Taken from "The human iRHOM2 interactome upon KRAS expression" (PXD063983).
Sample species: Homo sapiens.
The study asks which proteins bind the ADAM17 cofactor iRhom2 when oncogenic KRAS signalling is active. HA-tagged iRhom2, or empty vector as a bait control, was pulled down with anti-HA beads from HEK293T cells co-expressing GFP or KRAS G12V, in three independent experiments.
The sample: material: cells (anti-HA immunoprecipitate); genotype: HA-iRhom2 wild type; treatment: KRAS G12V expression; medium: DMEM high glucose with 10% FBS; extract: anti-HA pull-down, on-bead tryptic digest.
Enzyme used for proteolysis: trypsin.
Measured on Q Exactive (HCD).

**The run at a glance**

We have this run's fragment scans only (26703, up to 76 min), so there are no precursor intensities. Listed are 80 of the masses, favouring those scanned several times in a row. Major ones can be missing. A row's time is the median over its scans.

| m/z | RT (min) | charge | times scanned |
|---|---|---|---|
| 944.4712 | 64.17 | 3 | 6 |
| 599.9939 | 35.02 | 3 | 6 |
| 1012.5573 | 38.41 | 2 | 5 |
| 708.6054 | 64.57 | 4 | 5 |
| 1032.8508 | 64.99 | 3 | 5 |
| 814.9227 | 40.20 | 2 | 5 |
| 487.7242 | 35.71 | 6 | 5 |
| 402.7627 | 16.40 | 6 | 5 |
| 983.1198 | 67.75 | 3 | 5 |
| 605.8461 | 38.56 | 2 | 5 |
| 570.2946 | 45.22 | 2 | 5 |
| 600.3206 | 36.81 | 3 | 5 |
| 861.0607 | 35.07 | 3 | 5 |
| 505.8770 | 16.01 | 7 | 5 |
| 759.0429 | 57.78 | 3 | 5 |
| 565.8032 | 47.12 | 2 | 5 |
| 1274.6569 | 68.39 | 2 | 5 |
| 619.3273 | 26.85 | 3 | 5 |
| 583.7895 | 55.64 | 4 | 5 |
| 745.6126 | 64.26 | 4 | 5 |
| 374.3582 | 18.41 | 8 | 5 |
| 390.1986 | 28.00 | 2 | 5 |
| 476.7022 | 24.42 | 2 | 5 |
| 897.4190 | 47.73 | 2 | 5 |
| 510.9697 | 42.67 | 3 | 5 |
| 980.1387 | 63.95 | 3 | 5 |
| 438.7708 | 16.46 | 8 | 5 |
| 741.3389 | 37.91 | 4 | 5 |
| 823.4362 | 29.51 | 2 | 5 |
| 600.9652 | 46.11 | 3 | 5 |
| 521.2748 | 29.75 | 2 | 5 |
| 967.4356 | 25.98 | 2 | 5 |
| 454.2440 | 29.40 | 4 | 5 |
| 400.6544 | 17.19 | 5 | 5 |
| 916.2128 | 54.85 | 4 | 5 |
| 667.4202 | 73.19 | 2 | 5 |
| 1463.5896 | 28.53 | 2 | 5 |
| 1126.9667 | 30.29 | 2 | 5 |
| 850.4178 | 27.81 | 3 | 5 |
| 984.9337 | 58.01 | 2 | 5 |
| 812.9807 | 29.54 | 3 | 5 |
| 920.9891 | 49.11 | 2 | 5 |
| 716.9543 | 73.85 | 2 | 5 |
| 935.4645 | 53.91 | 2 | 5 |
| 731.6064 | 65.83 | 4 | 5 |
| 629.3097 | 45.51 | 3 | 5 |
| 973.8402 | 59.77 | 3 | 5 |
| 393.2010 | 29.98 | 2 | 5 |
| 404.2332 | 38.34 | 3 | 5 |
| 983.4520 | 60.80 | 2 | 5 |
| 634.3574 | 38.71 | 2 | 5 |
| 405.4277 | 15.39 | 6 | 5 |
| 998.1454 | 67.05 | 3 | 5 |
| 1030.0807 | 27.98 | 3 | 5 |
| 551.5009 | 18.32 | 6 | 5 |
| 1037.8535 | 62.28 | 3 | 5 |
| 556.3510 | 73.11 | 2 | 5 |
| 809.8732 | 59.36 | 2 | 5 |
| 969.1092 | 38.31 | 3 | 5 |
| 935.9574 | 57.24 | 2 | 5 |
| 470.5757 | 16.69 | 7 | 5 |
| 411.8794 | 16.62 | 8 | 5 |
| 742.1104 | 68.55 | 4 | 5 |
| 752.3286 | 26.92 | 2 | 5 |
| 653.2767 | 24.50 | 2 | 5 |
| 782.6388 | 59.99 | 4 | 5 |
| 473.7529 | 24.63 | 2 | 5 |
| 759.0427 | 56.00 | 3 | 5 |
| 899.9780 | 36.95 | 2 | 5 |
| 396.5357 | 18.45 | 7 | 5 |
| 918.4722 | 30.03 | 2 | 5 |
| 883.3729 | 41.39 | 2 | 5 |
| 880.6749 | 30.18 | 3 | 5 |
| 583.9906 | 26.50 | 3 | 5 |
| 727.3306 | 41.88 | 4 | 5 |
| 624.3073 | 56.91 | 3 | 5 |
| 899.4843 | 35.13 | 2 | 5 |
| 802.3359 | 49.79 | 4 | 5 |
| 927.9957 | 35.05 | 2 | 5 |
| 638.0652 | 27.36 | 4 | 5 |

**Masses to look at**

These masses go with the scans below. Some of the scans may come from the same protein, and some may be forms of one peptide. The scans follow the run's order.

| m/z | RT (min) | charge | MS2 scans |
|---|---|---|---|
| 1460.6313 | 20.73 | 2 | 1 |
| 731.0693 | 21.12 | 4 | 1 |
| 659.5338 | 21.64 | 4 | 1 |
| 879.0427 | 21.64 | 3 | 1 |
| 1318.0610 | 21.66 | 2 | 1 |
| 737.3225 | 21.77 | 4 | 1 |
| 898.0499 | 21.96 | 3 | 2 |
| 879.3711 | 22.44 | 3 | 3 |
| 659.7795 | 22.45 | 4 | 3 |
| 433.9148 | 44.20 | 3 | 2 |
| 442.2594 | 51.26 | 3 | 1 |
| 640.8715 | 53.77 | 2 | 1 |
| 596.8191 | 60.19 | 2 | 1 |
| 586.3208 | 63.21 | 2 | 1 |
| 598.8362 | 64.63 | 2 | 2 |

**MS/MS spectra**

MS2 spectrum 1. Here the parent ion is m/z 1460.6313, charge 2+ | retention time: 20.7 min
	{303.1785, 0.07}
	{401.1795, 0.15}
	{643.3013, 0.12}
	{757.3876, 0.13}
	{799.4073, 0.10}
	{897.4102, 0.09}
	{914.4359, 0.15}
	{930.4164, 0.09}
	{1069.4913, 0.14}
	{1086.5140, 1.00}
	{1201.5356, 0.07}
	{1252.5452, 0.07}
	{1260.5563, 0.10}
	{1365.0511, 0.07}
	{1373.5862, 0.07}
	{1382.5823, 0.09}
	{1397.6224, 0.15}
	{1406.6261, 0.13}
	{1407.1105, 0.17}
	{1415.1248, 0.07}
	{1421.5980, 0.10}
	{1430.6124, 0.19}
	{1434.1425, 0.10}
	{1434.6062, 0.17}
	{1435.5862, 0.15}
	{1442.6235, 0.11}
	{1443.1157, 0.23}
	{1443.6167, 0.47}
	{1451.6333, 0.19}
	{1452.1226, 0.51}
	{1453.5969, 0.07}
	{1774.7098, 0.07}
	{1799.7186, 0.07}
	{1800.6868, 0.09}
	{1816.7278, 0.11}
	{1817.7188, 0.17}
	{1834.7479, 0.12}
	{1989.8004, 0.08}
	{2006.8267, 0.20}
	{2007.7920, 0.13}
Proposed sequence: ERDLERDSGC[+57.0215]C[+57.0215]VQNDHSGC[+57.0215]IQTQR
Conf.: good, 90%
From: Inactive rhomboid protein 2 (RHBDF2, Q6PJF5)
Peak annotations: {"y2": 303.1785, "b3": 401.1795, "b5": 643.3013, "b6": 799.4073, "b7-NH3": 897.4102, "b7": 914.4359, "y9-NH3": 1069.4913, "y9": 1086.5140, "y10": 1201.5356, "y21^2": 1260.5563, "b23-NH3^2": 1365.0511, "b23^2": 1373.5862, "prec-H2O^2": 1451.6333, "prec-NH3^2": 1452.1226, "b15-H2O": 1816.7278, "b15-NH3": 1817.7188, "b15": 1834.7479, "y17-NH3": 1989.8004, "y17": 2006.8267}

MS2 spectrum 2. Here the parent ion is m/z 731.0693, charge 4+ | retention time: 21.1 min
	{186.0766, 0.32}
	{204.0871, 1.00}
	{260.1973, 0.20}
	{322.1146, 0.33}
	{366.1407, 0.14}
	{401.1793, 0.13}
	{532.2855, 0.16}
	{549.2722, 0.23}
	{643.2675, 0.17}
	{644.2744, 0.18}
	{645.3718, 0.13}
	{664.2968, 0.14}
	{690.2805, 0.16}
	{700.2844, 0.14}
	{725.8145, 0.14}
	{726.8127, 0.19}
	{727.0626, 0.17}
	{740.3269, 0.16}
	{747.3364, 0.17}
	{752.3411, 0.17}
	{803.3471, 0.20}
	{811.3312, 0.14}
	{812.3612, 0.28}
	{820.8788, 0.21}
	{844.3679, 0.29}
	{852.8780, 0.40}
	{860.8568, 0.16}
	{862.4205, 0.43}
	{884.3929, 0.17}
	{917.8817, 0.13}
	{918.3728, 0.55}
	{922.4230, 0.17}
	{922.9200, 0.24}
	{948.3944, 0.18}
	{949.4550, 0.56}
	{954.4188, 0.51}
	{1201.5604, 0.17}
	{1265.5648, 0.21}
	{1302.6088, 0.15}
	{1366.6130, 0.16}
Proposed sequence: ERDLERDSGC[+57.0215]C[+57.0215]VQNDHSGC[+57.0215]IQTQR via the M+1 peak
Conf.: tentative, 45%
Alternative assignments: ERDLERDSGC[+57.0215]C[+57.0215]VQN[+0.9840]DHSGC[+57.0215]IQTQR [speculative, 35%]; none of these [speculative, 20%]
The extra dalton could be deamidation or an isotope peak.
From: Inactive rhomboid protein 2 (RHBDF2, Q6PJF5), if the peptide is right
Peak annotations (first sequence): {"b3": 401.1793, "y4": 532.2855, "y5": 645.3718, "b13^2": 803.3471, "y7": 862.4205, "b15^2": 917.8817, "y8": 949.4550}

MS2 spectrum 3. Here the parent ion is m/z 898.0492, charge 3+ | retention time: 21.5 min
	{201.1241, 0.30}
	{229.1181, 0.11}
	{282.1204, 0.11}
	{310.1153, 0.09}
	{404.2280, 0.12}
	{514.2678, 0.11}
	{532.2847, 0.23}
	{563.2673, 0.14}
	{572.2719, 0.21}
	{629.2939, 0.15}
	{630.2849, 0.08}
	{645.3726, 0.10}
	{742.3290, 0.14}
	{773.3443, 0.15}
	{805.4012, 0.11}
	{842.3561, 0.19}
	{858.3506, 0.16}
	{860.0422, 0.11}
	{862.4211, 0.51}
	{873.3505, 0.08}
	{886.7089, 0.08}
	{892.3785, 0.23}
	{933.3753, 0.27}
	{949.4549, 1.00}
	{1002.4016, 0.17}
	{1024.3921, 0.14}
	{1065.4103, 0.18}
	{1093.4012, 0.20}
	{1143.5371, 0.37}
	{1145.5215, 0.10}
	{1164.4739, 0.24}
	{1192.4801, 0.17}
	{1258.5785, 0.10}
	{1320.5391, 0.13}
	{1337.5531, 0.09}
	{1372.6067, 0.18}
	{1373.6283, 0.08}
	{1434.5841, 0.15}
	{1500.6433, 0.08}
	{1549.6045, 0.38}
Proposed sequence: DLERDSGC[+57.0215]C[+57.0215]VQNDH[+57.0215]SGC[+57.0215]IQTQR
Conf.: good, 90%
From: Inactive rhomboid protein 2 (RHBDF2, Q6PJF5)
Peak annotations: {"a2": 201.1241, "b2": 229.1181, "H[+57.0215]S internal": 282.1204, "DH[+57.0215] internal": 310.1153, "y3": 404.2280, "b4": 514.2678, "y4": 532.2847, "y9-H2O^2": 563.2673, "y9^2": 572.2719, "b5": 629.2939, "y5": 645.3726, "y12-NH3^2": 742.3290, "b7": 773.3443, "y6": 805.4012, "y7": 862.4211, "prec-NH3^3": 892.3785, "b8": 933.3753, "y8": 949.4549, "b17^2": 1024.3921, "a9": 1065.4103, "b9": 1093.4012, "y9": 1143.5371, "a10": 1164.4739, "b10": 1192.4801, "y10": 1258.5785, "b11": 1320.5391, "y11": 1372.6067, "b12": 1434.5841, "y12": 1500.6433, "b13": 1549.6045}

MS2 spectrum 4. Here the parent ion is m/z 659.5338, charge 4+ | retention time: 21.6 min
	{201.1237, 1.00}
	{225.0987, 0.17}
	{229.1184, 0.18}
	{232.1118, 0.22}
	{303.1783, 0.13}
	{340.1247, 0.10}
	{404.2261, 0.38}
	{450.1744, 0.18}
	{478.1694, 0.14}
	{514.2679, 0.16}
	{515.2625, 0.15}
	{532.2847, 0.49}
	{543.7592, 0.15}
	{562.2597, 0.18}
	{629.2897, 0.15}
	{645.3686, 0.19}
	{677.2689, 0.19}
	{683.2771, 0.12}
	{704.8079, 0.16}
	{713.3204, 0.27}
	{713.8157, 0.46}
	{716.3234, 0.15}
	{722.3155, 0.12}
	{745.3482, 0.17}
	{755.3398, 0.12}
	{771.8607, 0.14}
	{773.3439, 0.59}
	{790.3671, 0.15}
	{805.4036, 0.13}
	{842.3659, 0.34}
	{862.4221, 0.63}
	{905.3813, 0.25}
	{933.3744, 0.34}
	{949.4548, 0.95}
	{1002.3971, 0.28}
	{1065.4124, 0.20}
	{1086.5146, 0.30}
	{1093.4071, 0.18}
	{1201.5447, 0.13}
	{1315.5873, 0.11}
Compared with scan 3, this peptide measures about 57.02 Da lighter. Shared peaks include scan 3's b8, b9, y3, y4, y5, y6, y7 and y8. Moved by the same mass, divided by the ion's charge: that scan's y9 to 1086.5146, y9^2 to 543.7592, y10 to 1201.5447, y11 to 1315.5873.
Proposed sequence: DLERDSGC[+57.0215]C[+57.0215]VQNDHSGC[+57.0215]IQTQR
Conf.: firm, 99%
From: Inactive rhomboid protein 2 (RHBDF2, Q6PJF5)
Peak annotations: {"a2": 201.1237, "HS internal": 225.0987, "b2": 229.1184, "y2": 303.1783, "DHS internal": 340.1247, "y3": 404.2261, "b4": 514.2679, "y4-NH3": 515.2625, "y4": 532.2847, "y9^2": 543.7592, "b5": 629.2897, "y5": 645.3686, "y12-H2O^2": 713.3204, "y12-NH3^2": 713.8157, "b6": 716.3234, "a7": 745.3482, "b7-H2O": 755.3398, "y13^2": 771.8607, "b7": 773.3439, "y6": 805.4036, "y7": 862.4221, "a8": 905.3813, "b8": 933.3744, "y8": 949.4548, "a9": 1065.4124, "y9": 1086.5146, "b9": 1093.4071, "y10": 1201.5447, "y11": 1315.5873}

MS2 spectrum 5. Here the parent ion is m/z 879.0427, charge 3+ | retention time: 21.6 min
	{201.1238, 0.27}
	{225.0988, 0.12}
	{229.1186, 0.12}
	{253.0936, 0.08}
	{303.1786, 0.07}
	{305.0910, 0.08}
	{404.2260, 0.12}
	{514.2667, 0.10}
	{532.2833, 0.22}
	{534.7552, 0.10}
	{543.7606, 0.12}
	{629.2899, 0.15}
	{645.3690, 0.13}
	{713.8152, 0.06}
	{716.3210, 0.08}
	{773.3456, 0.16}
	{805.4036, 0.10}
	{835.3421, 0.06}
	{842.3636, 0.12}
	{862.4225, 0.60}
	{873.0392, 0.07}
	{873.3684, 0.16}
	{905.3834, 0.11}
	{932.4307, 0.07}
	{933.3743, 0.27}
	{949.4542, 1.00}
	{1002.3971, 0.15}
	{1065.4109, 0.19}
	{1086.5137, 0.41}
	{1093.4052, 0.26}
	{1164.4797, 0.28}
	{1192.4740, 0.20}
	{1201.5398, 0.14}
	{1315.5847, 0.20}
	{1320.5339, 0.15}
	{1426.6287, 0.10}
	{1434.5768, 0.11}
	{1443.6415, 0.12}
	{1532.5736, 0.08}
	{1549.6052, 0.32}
Same neutral mass as scan 4, in a different charge state and at about the same time. Recurring here: that scan's y5, y6, y7, y8, y9, y9^2, y10 and y11.
Proposed sequence: DLERDSGC[+57.0215]C[+57.0215]VQNDHSGC[+57.0215]IQTQR
Conf.: firm, 99%
From: Inactive rhomboid protein 2 (RHBDF2, Q6PJF5)
Peak annotations: {"a2": 201.1238, "HS internal": 225.0988, "b2": 229.1186, "DH internal": 253.0936, "y2": 303.1786, "SGC[+57.0215] internal": 305.0910, "y3": 404.2260, "b4": 514.2667, "y4": 532.2833, "y9-H2O^2": 534.7552, "y9^2": 543.7606, "b5": 629.2899, "y5": 645.3690, "y12-NH3^2": 713.8152, "b6": 716.3210, "b7": 773.3456, "y6": 805.4036, "y7": 862.4225, "prec-H2O^3": 873.0392, "prec-NH3^3": 873.3684, "a8": 905.3834, "y8-NH3": 932.4307, "b8": 933.3743, "y8": 949.4542, "a9": 1065.4109, "y9": 1086.5137, "b9": 1093.4052, "a10": 1164.4797, "b10": 1192.4740, "y10": 1201.5398, "y11": 1315.5847, "b11": 1320.5339, "y12-NH3": 1426.6287, "b12": 1434.5768, "y12": 1443.6415, "b13-NH3": 1532.5736, "b13": 1549.6052}

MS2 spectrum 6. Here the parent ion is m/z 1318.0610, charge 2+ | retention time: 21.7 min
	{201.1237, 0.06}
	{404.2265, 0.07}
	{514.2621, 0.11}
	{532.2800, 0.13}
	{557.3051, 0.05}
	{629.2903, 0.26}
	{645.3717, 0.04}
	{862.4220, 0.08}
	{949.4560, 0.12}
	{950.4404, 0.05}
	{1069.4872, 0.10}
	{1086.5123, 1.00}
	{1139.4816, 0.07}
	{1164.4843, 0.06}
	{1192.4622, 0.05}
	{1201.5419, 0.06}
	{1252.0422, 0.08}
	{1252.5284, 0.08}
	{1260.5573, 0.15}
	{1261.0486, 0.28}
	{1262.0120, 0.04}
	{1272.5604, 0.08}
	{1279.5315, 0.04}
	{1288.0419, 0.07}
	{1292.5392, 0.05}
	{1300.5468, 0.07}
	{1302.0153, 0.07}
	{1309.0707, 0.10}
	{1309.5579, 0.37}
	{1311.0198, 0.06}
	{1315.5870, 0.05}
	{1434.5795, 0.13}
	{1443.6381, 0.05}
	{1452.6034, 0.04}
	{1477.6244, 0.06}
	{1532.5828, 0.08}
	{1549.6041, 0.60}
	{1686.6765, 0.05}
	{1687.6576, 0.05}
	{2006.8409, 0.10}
The same neutral mass as scan 5, at another charge and at about the same time. Shared peaks include scan 5's y4, y5, y7, y8, y9, y10, y11 and y12.
Proposed sequence: DLERDSGC[+57.0215]C[+57.0215]VQNDHSGC[+57.0215]IQTQR
Conf.: firm, 99%
From: Inactive rhomboid protein 2 (RHBDF2, Q6PJF5)
Peak annotations: {"a2": 201.1237, "y3": 404.2265, "b4": 514.2621, "y4": 532.2800, "b5": 629.2903, "y5": 645.3717, "y7": 862.4220, "y8": 949.4560, "y9-NH3": 1069.4872, "y9": 1086.5123, "y19^2": 1139.4816, "a10": 1164.4843, "b10": 1192.4622, "y10": 1201.5419, "y21-NH3^2": 1252.0422, "y21^2": 1260.5573, "y21^2 isotope": 1261.0486, "prec-NH3^2": 1309.5579, "y11": 1315.5870, "b12": 1434.5795, "y12": 1443.6381, "b13-NH3": 1532.5828, "b13": 1549.6041, "b14": 1686.6765, "y17": 2006.8409}

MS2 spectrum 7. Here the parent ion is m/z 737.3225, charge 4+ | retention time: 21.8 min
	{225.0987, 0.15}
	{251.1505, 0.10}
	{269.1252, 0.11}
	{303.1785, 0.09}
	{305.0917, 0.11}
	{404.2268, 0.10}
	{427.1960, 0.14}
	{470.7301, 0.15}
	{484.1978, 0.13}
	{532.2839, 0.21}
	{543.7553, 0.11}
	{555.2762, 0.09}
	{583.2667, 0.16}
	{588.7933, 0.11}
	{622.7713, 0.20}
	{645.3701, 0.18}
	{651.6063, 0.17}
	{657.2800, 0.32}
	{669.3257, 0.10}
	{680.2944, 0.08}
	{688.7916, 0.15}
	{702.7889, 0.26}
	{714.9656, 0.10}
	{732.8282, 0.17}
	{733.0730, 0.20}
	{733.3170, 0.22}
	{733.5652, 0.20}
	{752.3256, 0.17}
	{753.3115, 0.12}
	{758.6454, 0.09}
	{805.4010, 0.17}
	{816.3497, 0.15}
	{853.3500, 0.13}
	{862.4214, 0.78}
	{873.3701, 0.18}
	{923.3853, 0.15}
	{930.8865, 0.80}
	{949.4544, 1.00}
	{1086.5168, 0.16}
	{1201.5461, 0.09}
Compared with scan 1, the neutral mass is about 26.01 Da heavier. The peaks in common include that scan's y2, y9 and y10. Moved by the same mass: scan 1's b3 to 427.1960, b5 to 669.3257.
Proposed sequence: [+26.0157]-ERDLERDSGC[+57.0215]C[+57.0215]VQNDHSGC[+57.0215]IQTQR
Conf.: tentative, 60%
Alternative assignments: none of these [tentative, 40%]
From: Inactive rhomboid protein 2 (RHBDF2, Q6PJF5), if the peptide is right
Peak annotations: {"HS internal": 225.0987, "y2": 303.1785, "SGC[+57.0215] internal": 305.0917, "y3": 404.2268, "b3": 427.1960, "b7^2": 470.7301, "y4": 532.2839, "y9^2": 543.7553, "b10^2": 622.7713, "y5": 645.3701, "b5": 669.3257, "b11^2": 702.7889, "prec-H2O^4": 732.8282, "prec-NH3^4": 733.0730, "b12^2": 752.3256, "y6": 805.4010, "b13^2": 816.3497, "y7": 862.4214, "b14^2": 873.3701, "y15-NH3^2": 923.3853, "b15^2": 930.8865, "y8": 949.4544, "y9": 1086.5168, "y10": 1201.5461}

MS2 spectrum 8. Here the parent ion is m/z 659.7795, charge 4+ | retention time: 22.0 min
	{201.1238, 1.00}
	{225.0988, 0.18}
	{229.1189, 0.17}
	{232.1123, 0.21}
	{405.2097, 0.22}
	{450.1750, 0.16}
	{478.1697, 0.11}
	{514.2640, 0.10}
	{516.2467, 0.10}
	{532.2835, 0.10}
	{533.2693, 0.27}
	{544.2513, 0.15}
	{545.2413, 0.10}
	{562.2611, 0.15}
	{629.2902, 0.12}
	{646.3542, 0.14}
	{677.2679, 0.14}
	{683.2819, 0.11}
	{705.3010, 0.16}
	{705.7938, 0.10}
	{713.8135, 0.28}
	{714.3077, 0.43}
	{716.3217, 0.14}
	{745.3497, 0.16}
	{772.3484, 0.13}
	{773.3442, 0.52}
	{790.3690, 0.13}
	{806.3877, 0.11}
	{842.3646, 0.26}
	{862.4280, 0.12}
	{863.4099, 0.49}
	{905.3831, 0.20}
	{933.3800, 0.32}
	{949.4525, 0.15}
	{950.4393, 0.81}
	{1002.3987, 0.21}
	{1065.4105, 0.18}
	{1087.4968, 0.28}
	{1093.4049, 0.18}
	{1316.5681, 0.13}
Compared with scan 6, this peptide measures about 0.98 Da heavier. The peaks in common include that scan's b4 and b5. Shifted by that mass: scan 6's y3 to 405.2097, y4 to 533.2693, y5 to 646.3542, y7 to 863.4099, y8 to 950.4393.
Proposed sequence: DLERDSGC[+57.0215]C[+57.0215]VQNDHSGC[+57.0215]IQTQ[+0.9840]R
Conf.: good, 95%
From: Inactive rhomboid protein 2 (RHBDF2, Q6PJF5)
Peak annotations: {"a2": 201.1238, "HS internal": 225.0988, "b2": 229.1189, "y3": 405.2097, "b4": 514.2640, "y4-NH3": 516.2467, "y4": 533.2693, "y9^2": 544.2513, "b5": 629.2902, "y5": 646.3542, "y12-H2O^2": 713.8135, "y12-NH3^2": 714.3077, "b6": 716.3217, "a7": 745.3497, "y13^2": 772.3484, "b7": 773.3442, "y6": 806.3877, "y7": 863.4099, "a8": 905.3831, "b8": 933.3800, "y8": 950.4393, "a9": 1065.4105, "y9": 1087.4968, "b9": 1093.4049, "y11": 1316.5681}

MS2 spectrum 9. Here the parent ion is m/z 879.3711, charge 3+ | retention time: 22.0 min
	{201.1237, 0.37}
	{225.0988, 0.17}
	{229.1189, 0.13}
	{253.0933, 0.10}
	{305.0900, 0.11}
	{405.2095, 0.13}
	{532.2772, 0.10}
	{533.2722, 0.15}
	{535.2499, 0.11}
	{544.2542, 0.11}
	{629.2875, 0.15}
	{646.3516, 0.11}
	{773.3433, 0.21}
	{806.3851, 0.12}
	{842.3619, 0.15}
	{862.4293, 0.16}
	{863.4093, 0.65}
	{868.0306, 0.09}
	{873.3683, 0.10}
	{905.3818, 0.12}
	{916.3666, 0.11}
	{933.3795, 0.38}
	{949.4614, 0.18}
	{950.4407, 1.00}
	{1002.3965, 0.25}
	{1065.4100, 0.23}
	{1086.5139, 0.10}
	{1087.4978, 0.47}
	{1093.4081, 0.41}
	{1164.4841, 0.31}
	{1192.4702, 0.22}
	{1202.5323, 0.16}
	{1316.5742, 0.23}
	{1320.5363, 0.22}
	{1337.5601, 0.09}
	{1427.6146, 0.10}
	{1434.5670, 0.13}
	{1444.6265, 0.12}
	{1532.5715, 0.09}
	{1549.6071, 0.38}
Same neutral mass as scan 8, in a different charge state and at about the same time. Shared peaks include that scan's y4, y5, y6, y7, y8, y9, y9^2 and y11.
Proposed sequence: DLERDSGC[+57.0215]C[+57.0215]VQNDHSGC[+57.0215]IQTQ[+0.9840]R
Conf.: good, 90%
Alternative assignments: DLERDSGC[+57.0215]C[+57.0215]VQNDHSGC[+57.0215]IQ[+0.9840]TQR [speculative, 5%]
Same sequence; the site is what is uncertain.
From: Inactive rhomboid protein 2 (RHBDF2, Q6PJF5)
Peak annotations (first sequence): {"a2": 201.1237, "HS internal": 225.0988, "b2": 229.1189, "DH internal": 253.0933, "SGC[+57.0215] internal": 305.0900, "y3": 405.2095, "y4": 533.2722, "y9-H2O^2": 535.2499, "y9^2": 544.2542, "b5": 629.2875, "y5": 646.3516, "b7": 773.3433, "y6": 806.3851, "y7": 863.4093, "prec-H2O^3": 873.3683, "a8": 905.3818, "b8": 933.3795, "y8": 950.4407, "a9": 1065.4100, "y9": 1087.4978, "b9": 1093.4081, "a10": 1164.4841, "b10": 1192.4702, "y10": 1202.5323, "y11": 1316.5742, "b11": 1320.5363, "y12-NH3": 1427.6146, "b12": 1434.5670, "y12": 1444.6265, "b13-NH3": 1532.5715, "b13": 1549.6071}

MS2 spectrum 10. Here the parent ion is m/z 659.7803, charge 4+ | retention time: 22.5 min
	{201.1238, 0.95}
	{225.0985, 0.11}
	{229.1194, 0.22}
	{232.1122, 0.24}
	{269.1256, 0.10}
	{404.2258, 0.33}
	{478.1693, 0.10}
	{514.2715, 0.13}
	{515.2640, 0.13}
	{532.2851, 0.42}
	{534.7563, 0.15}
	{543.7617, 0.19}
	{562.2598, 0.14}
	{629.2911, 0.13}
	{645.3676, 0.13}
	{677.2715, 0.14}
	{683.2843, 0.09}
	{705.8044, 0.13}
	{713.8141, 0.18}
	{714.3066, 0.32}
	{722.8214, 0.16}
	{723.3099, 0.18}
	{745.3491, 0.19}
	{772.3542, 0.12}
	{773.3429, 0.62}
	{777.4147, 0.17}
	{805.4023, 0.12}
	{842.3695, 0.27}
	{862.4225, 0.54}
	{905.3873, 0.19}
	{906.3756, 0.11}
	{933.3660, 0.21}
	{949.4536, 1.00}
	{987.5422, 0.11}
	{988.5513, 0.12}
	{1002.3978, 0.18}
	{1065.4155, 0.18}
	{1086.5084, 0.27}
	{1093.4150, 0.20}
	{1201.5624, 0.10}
The same neutral mass as scan 9, in a different charge state and at about the same time. A modification may sit on another residue here, which would move the fragments between the two sites. The peaks in common include scan 9's b2, b5, b7, b8 and b9.
Proposed sequence: DLERDSGC[+57.0215]C[+57.0215]VQN[+0.9840]DHSGC[+57.0215]IQTQR
Conf.: tentative, 50%
Alternative assignments: DLERDSGC[+57.0215]C[+57.0215]VQ[+0.9840]NDHSGC[+57.0215]IQTQR [tentative, 45%]
Same sequence; the site is what is uncertain.
From: Inactive rhomboid protein 2 (RHBDF2, Q6PJF5)
Peak annotations (first sequence): {"a2": 201.1238, "HS internal": 225.0985, "b2": 229.1194, "y3": 404.2258, "b4": 514.2715, "y4-NH3": 515.2640, "y4": 532.2851, "y9-H2O^2": 534.7563, "y9^2": 543.7617, "b5": 629.2911, "y5": 645.3676, "y12-H2O^2": 713.8141, "y12-NH3^2": 714.3066, "y12^2": 722.8214, "a7": 745.3491, "y13^2": 772.3542, "b7": 773.3429, "y6": 805.4023, "y7": 862.4225, "a8": 905.3873, "b8": 933.3660, "y8": 949.4536, "a9": 1065.4155, "y9": 1086.5084, "b9": 1093.4150}

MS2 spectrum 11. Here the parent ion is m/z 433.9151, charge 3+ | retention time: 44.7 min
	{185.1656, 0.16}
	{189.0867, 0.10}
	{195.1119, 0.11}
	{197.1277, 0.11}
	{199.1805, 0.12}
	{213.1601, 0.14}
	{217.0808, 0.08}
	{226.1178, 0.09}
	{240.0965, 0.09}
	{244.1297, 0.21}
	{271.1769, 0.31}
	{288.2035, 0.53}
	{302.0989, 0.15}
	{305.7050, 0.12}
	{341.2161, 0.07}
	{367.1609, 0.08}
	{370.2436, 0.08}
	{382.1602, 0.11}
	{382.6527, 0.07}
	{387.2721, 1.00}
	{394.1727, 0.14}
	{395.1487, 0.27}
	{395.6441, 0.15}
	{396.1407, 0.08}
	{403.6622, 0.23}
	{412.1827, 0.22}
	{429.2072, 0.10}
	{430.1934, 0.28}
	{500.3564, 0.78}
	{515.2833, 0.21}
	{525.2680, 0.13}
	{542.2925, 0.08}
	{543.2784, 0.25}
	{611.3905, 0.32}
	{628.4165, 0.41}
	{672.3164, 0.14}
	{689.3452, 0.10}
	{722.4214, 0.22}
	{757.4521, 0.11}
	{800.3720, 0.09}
Proposed sequence: KDGQ[+0.9840]IEQLVLR
Conf.: good, 95%
From: Inactive rhomboid protein 2 (RHBDF2, Q6PJF5)
Peak annotations: {"LV-CO internal": 185.1656, "LV internal": 213.1601, "b2-H2O": 226.1178, "b2": 244.1297, "y2-NH3": 271.1769, "y2": 288.2035, "DGQ[+0.9840] internal": 302.0989, "QLV internal": 341.2161, "y3-NH3": 370.2436, "y3": 387.2721, "b4-H2O": 412.1827, "b4": 430.1934, "y4": 500.3564, "a5": 515.2833, "b5-H2O": 525.2680, "b5": 543.2784, "y5-NH3": 611.3905, "y5": 628.4165, "b6": 672.3164, "y6": 757.4521, "b7": 800.3720}

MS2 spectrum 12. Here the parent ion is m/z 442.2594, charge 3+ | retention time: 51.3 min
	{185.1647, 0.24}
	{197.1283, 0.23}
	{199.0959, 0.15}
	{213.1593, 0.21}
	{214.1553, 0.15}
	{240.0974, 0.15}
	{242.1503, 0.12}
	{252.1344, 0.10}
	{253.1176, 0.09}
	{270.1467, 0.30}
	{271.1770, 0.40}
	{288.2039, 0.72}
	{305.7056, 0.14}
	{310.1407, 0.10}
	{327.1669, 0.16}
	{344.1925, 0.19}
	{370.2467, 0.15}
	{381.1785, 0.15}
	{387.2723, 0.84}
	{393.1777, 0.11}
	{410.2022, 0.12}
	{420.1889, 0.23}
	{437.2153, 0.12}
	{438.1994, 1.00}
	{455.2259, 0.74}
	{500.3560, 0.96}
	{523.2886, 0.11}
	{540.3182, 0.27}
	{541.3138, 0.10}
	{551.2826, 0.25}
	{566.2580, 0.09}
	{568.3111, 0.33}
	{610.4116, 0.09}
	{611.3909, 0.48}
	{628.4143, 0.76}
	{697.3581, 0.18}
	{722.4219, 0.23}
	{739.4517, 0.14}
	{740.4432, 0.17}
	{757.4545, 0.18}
Compared with scan 11, the neutral mass is about 25.03 Da heavier. The peaks in common include scan 11's y2, y3, y4, y5 and y6. Moved by the same mass: scan 11's b4 to 455.2259, b5 to 568.3111, b6 to 697.3581.
Proposed sequence: [+26.0157]-KDGQIEQLVLR
Conf.: good, 90%
From: Inactive rhomboid protein 2 (RHBDF2, Q6PJF5)
Peak annotations: {"LV-CO internal": 185.1647, "LV internal": 213.1593, "a2": 242.1503, "b2-H2O": 252.1344, "b2-NH3": 253.1176, "b2": 270.1467, "y2-NH3": 271.1770, "y2": 288.2039, "b3-NH3": 310.1407, "b3": 327.1669, "y3-NH3": 370.2467, "y3": 387.2723, "b4-H2O": 437.2153, "b4-NH3": 438.1994, "b4": 455.2259, "y4": 500.3560, "a5": 540.3182, "b5-NH3": 551.2826, "b5": 568.3111, "y5-NH3": 611.3909, "y5": 628.4143, "b6": 697.3581, "y6-H2O": 739.4517, "y6": 757.4545}

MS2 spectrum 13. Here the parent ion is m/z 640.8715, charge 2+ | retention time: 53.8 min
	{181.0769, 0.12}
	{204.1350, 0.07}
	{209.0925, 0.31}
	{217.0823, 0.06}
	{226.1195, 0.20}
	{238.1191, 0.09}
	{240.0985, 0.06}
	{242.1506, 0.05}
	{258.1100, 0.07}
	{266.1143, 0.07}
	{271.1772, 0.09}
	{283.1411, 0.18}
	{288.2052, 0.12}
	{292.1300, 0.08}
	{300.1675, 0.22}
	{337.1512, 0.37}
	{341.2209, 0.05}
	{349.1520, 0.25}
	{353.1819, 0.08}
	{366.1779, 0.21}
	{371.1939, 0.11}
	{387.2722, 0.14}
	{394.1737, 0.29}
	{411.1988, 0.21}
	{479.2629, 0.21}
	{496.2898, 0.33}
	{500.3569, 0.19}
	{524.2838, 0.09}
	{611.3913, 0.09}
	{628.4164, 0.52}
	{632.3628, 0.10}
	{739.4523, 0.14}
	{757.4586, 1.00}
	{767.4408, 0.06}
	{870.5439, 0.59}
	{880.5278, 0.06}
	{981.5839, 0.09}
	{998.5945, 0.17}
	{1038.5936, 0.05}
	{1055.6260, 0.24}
Proposed sequence: KD[-18.0106]GQIEQLVLR
Conf.: speculative, 30%
Alternative assignments: none of these [fair, 70%]
From: Inactive rhomboid protein 2 (RHBDF2, Q6PJF5), if the peptide is right
Peak annotations: {"b2-NH3": 209.0925, "b2": 226.1195, "EQ-H2O internal": 240.0985, "QI internal": 242.1506, "EQ internal": 258.1100, "b3-NH3": 266.1143, "y2-NH3": 271.1772, "b3": 283.1411, "y2": 288.2052, "QLV internal": 341.2209, "QIE-H2O internal": 353.1819, "QIE internal": 371.1939, "y3": 387.2722, "b4-NH3": 394.1737, "b4": 411.1988, "a5": 496.2898, "y4": 500.3569, "b5": 524.2838, "y5-NH3": 611.3913, "y5": 628.4164, "prec-NH3^2": 632.3628, "y6-H2O": 739.4523, "y6": 757.4586, "y7": 870.5439, "y8-NH3": 981.5839, "y8": 998.5945, "y9-NH3": 1038.5936, "y9": 1055.6260}

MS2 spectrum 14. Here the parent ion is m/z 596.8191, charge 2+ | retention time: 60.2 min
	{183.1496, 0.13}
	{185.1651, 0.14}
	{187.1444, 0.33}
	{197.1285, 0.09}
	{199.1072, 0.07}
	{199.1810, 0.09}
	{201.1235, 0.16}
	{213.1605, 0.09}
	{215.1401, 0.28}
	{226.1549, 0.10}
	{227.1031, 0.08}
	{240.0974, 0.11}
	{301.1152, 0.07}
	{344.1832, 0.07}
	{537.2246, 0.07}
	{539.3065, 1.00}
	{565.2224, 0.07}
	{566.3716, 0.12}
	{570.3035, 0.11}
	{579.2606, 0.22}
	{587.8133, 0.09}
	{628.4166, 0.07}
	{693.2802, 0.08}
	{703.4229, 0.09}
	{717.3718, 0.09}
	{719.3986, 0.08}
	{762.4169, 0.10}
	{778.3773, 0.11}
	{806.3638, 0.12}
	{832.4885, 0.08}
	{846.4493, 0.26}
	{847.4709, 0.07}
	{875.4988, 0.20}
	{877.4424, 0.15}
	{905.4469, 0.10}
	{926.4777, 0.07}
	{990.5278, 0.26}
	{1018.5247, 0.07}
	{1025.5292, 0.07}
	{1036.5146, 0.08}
Against scan 11, this peptide measures about 107.10 Da lighter. The peaks in common include that scan's y5. Moved by the same mass: that scan's b6 to 565.2224 (b5 here), b7 to 693.2802 (b6 here).
Proposed sequence: DGQIEQLVLR with a sodium ion in place of a proton (+21.982 Da); the site is not settled
Conf.: good, 90%
From: Inactive rhomboid protein 2 (RHBDF2, Q6PJF5)
Peak annotations: {"b3": 301.1152, "y9^2": 539.3065, "b5": 565.2224, "prec-H2O^2": 587.8133, "y5": 628.4166, "b6": 693.2802, "y6-NH3": 762.4169, "a7": 778.3773, "b7": 806.3638, "y7-NH3": 875.4988, "a8": 877.4424, "b8": 905.4469, "a9": 990.5278, "b9": 1018.5247}

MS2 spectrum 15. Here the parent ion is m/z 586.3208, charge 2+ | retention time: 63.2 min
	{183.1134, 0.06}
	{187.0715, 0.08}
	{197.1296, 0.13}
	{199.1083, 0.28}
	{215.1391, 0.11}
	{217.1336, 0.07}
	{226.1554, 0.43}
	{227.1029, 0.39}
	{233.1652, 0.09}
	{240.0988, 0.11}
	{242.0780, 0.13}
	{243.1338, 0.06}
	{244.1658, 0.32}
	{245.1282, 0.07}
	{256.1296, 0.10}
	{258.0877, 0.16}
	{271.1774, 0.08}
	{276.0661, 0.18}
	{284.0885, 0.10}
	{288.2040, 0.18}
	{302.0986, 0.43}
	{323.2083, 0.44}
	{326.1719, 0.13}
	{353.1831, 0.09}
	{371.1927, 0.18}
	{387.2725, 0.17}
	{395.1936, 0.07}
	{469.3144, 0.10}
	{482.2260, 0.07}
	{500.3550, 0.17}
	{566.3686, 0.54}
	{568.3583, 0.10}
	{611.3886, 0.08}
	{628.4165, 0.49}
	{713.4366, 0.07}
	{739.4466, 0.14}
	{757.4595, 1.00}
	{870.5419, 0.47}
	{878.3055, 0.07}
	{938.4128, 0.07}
Relative to scan 11, this peptide measures about 128.10 Da lighter. The peaks in common include scan 11's y2, y3, y4, y5 and y6. Moved by the same mass: that scan's b4 to 302.0986 (b3 here).
Proposed sequence: DGQ[+0.9840]IEQLVLR
Conf.: good, 95%
From: Inactive rhomboid protein 2 (RHBDF2, Q6PJF5)
Peak annotations: {"GQ[+0.9840] internal": 187.0715, "Q[+0.9840]I-CO internal": 215.1391, "Q[+0.9840]I internal": 243.1338, "y2-NH3": 271.1774, "b3-H2O": 284.0885, "y2": 288.2040, "b3": 302.0986, "IEQ-H2O internal": 353.1831, "IEQ internal": 371.1927, "y3": 387.2725, "y4": 500.3550, "y5-NH3": 611.3886, "y5": 628.4165, "y6-H2O": 739.4466, "y6": 757.4595, "y7": 870.5419}

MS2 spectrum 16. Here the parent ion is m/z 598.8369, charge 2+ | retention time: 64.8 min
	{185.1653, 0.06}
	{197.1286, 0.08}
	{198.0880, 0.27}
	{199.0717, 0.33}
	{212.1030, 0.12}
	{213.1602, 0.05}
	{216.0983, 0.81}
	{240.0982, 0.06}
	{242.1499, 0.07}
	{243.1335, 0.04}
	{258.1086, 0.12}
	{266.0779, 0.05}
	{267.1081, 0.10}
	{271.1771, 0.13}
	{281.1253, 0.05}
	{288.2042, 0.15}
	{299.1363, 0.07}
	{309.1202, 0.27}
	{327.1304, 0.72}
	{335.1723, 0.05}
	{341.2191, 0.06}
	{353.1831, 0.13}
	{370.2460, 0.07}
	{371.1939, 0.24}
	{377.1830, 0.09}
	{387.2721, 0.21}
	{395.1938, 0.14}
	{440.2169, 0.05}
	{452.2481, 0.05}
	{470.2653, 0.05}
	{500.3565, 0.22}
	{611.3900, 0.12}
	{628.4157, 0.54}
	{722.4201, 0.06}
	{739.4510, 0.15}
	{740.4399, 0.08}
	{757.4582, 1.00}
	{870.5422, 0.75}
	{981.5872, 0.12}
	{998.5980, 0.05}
Against scan 12, the neutral mass is about 128.10 Da lighter. Shared peaks include scan 12's y2, y3, y4, y5 and y6. Moved by the same mass: that scan's b3 to 199.0717 (b2 here), b4 to 327.1304 (b3 here), b5 to 440.2169 (b4 here).
Proposed sequence: [+26.0157]-DGQIEQLVLR
Conf.: good, 90%
From: Inactive rhomboid protein 2 (RHBDF2, Q6PJF5)
Peak annotations: {"LV-CO internal": 185.1653, "b2": 199.0717, "LV internal": 213.1602, "EQ-H2O internal": 240.0982, "QI internal": 242.1499, "IE internal": 243.1335, "EQ internal": 258.1086, "y2-NH3": 271.1771, "y2": 288.2042, "a3": 299.1363, "b3-H2O": 309.1202, "b3": 327.1304, "QLV internal": 341.2191, "QIE-H2O internal": 353.1831, "y3-NH3": 370.2460, "QIE internal": 371.1939, "y3": 387.2721, "b4": 440.2169, "EQLV internal": 470.2653, "y4": 500.3565, "y5-NH3": 611.3900, "y5": 628.4157, "y6-H2O": 739.4510, "y6": 757.4582, "y7": 870.5422, "y8": 998.5980}

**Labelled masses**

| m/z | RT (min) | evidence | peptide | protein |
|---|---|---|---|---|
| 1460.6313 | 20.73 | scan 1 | ERDLERDSGC[+57.0215]C[+57.0215]VQNDHSGC[+57.0215]IQTQR | RHBDF2 |
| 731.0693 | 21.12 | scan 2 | ERDLERDSGC[+57.0215]C[+57.0215]VQNDHSGC[+57.0215]IQTQR via the M+1 peak (only a guess) | RHBDF2, if the peptide is right |
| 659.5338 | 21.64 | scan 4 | DLERDSGC[+57.0215]C[+57.0215]VQNDHSGC[+57.0215]IQTQR | RHBDF2 |
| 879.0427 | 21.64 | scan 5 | DLERDSGC[+57.0215]C[+57.0215]VQNDHSGC[+57.0215]IQTQR | RHBDF2 |
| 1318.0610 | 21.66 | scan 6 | DLERDSGC[+57.0215]C[+57.0215]VQNDHSGC[+57.0215]IQTQR | RHBDF2 |
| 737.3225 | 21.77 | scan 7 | [+26.0157]-ERDLERDSGC[+57.0215]C[+57.0215]VQNDHSGC[+57.0215]IQTQR (uncertain) | RHBDF2, if the peptide is right |
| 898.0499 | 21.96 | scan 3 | DLERDSGC[+57.0215]C[+57.0215]VQNDH[+57.0215]SGC[+57.0215]IQTQR | RHBDF2 |
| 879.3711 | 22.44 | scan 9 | DLERDSGC[+57.0215]C[+57.0215]VQNDHSGC[+57.0215]IQTQ[+0.9840]R (site uncertain) | RHBDF2 |
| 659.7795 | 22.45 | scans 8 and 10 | DLERDSGC[+57.0215]C[+57.0215]VQNDHSGC[+57.0215]IQTQ[+0.9840]R | RHBDF2 |
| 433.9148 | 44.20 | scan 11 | KDGQ[+0.9840]IEQLVLR | RHBDF2 |
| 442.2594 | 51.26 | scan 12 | [+26.0157]-KDGQIEQLVLR | RHBDF2 |
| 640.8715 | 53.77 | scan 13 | KD[-18.0106]GQIEQLVLR (only a guess) | RHBDF2, if the peptide is right |
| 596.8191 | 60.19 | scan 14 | DGQIEQLVLR with a sodium ion in place of a proton (+21.982 Da); the site is not settled | RHBDF2 |
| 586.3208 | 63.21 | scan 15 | DGQ[+0.9840]IEQLVLR | RHBDF2 |
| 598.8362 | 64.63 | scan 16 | [+26.0157]-DGQIEQLVLR | RHBDF2 |

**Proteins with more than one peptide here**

- Scans 1, 3, 4, 5, 6, 8, 9, 10, 11, 12, 14, 15 and 16: 4 peptides of Inactive rhomboid protein 2 (RHBDF2, Q6PJF5). These scans cover residues 479-513 of its 856 residues. Scans 2, 7 and 13 may belong here too.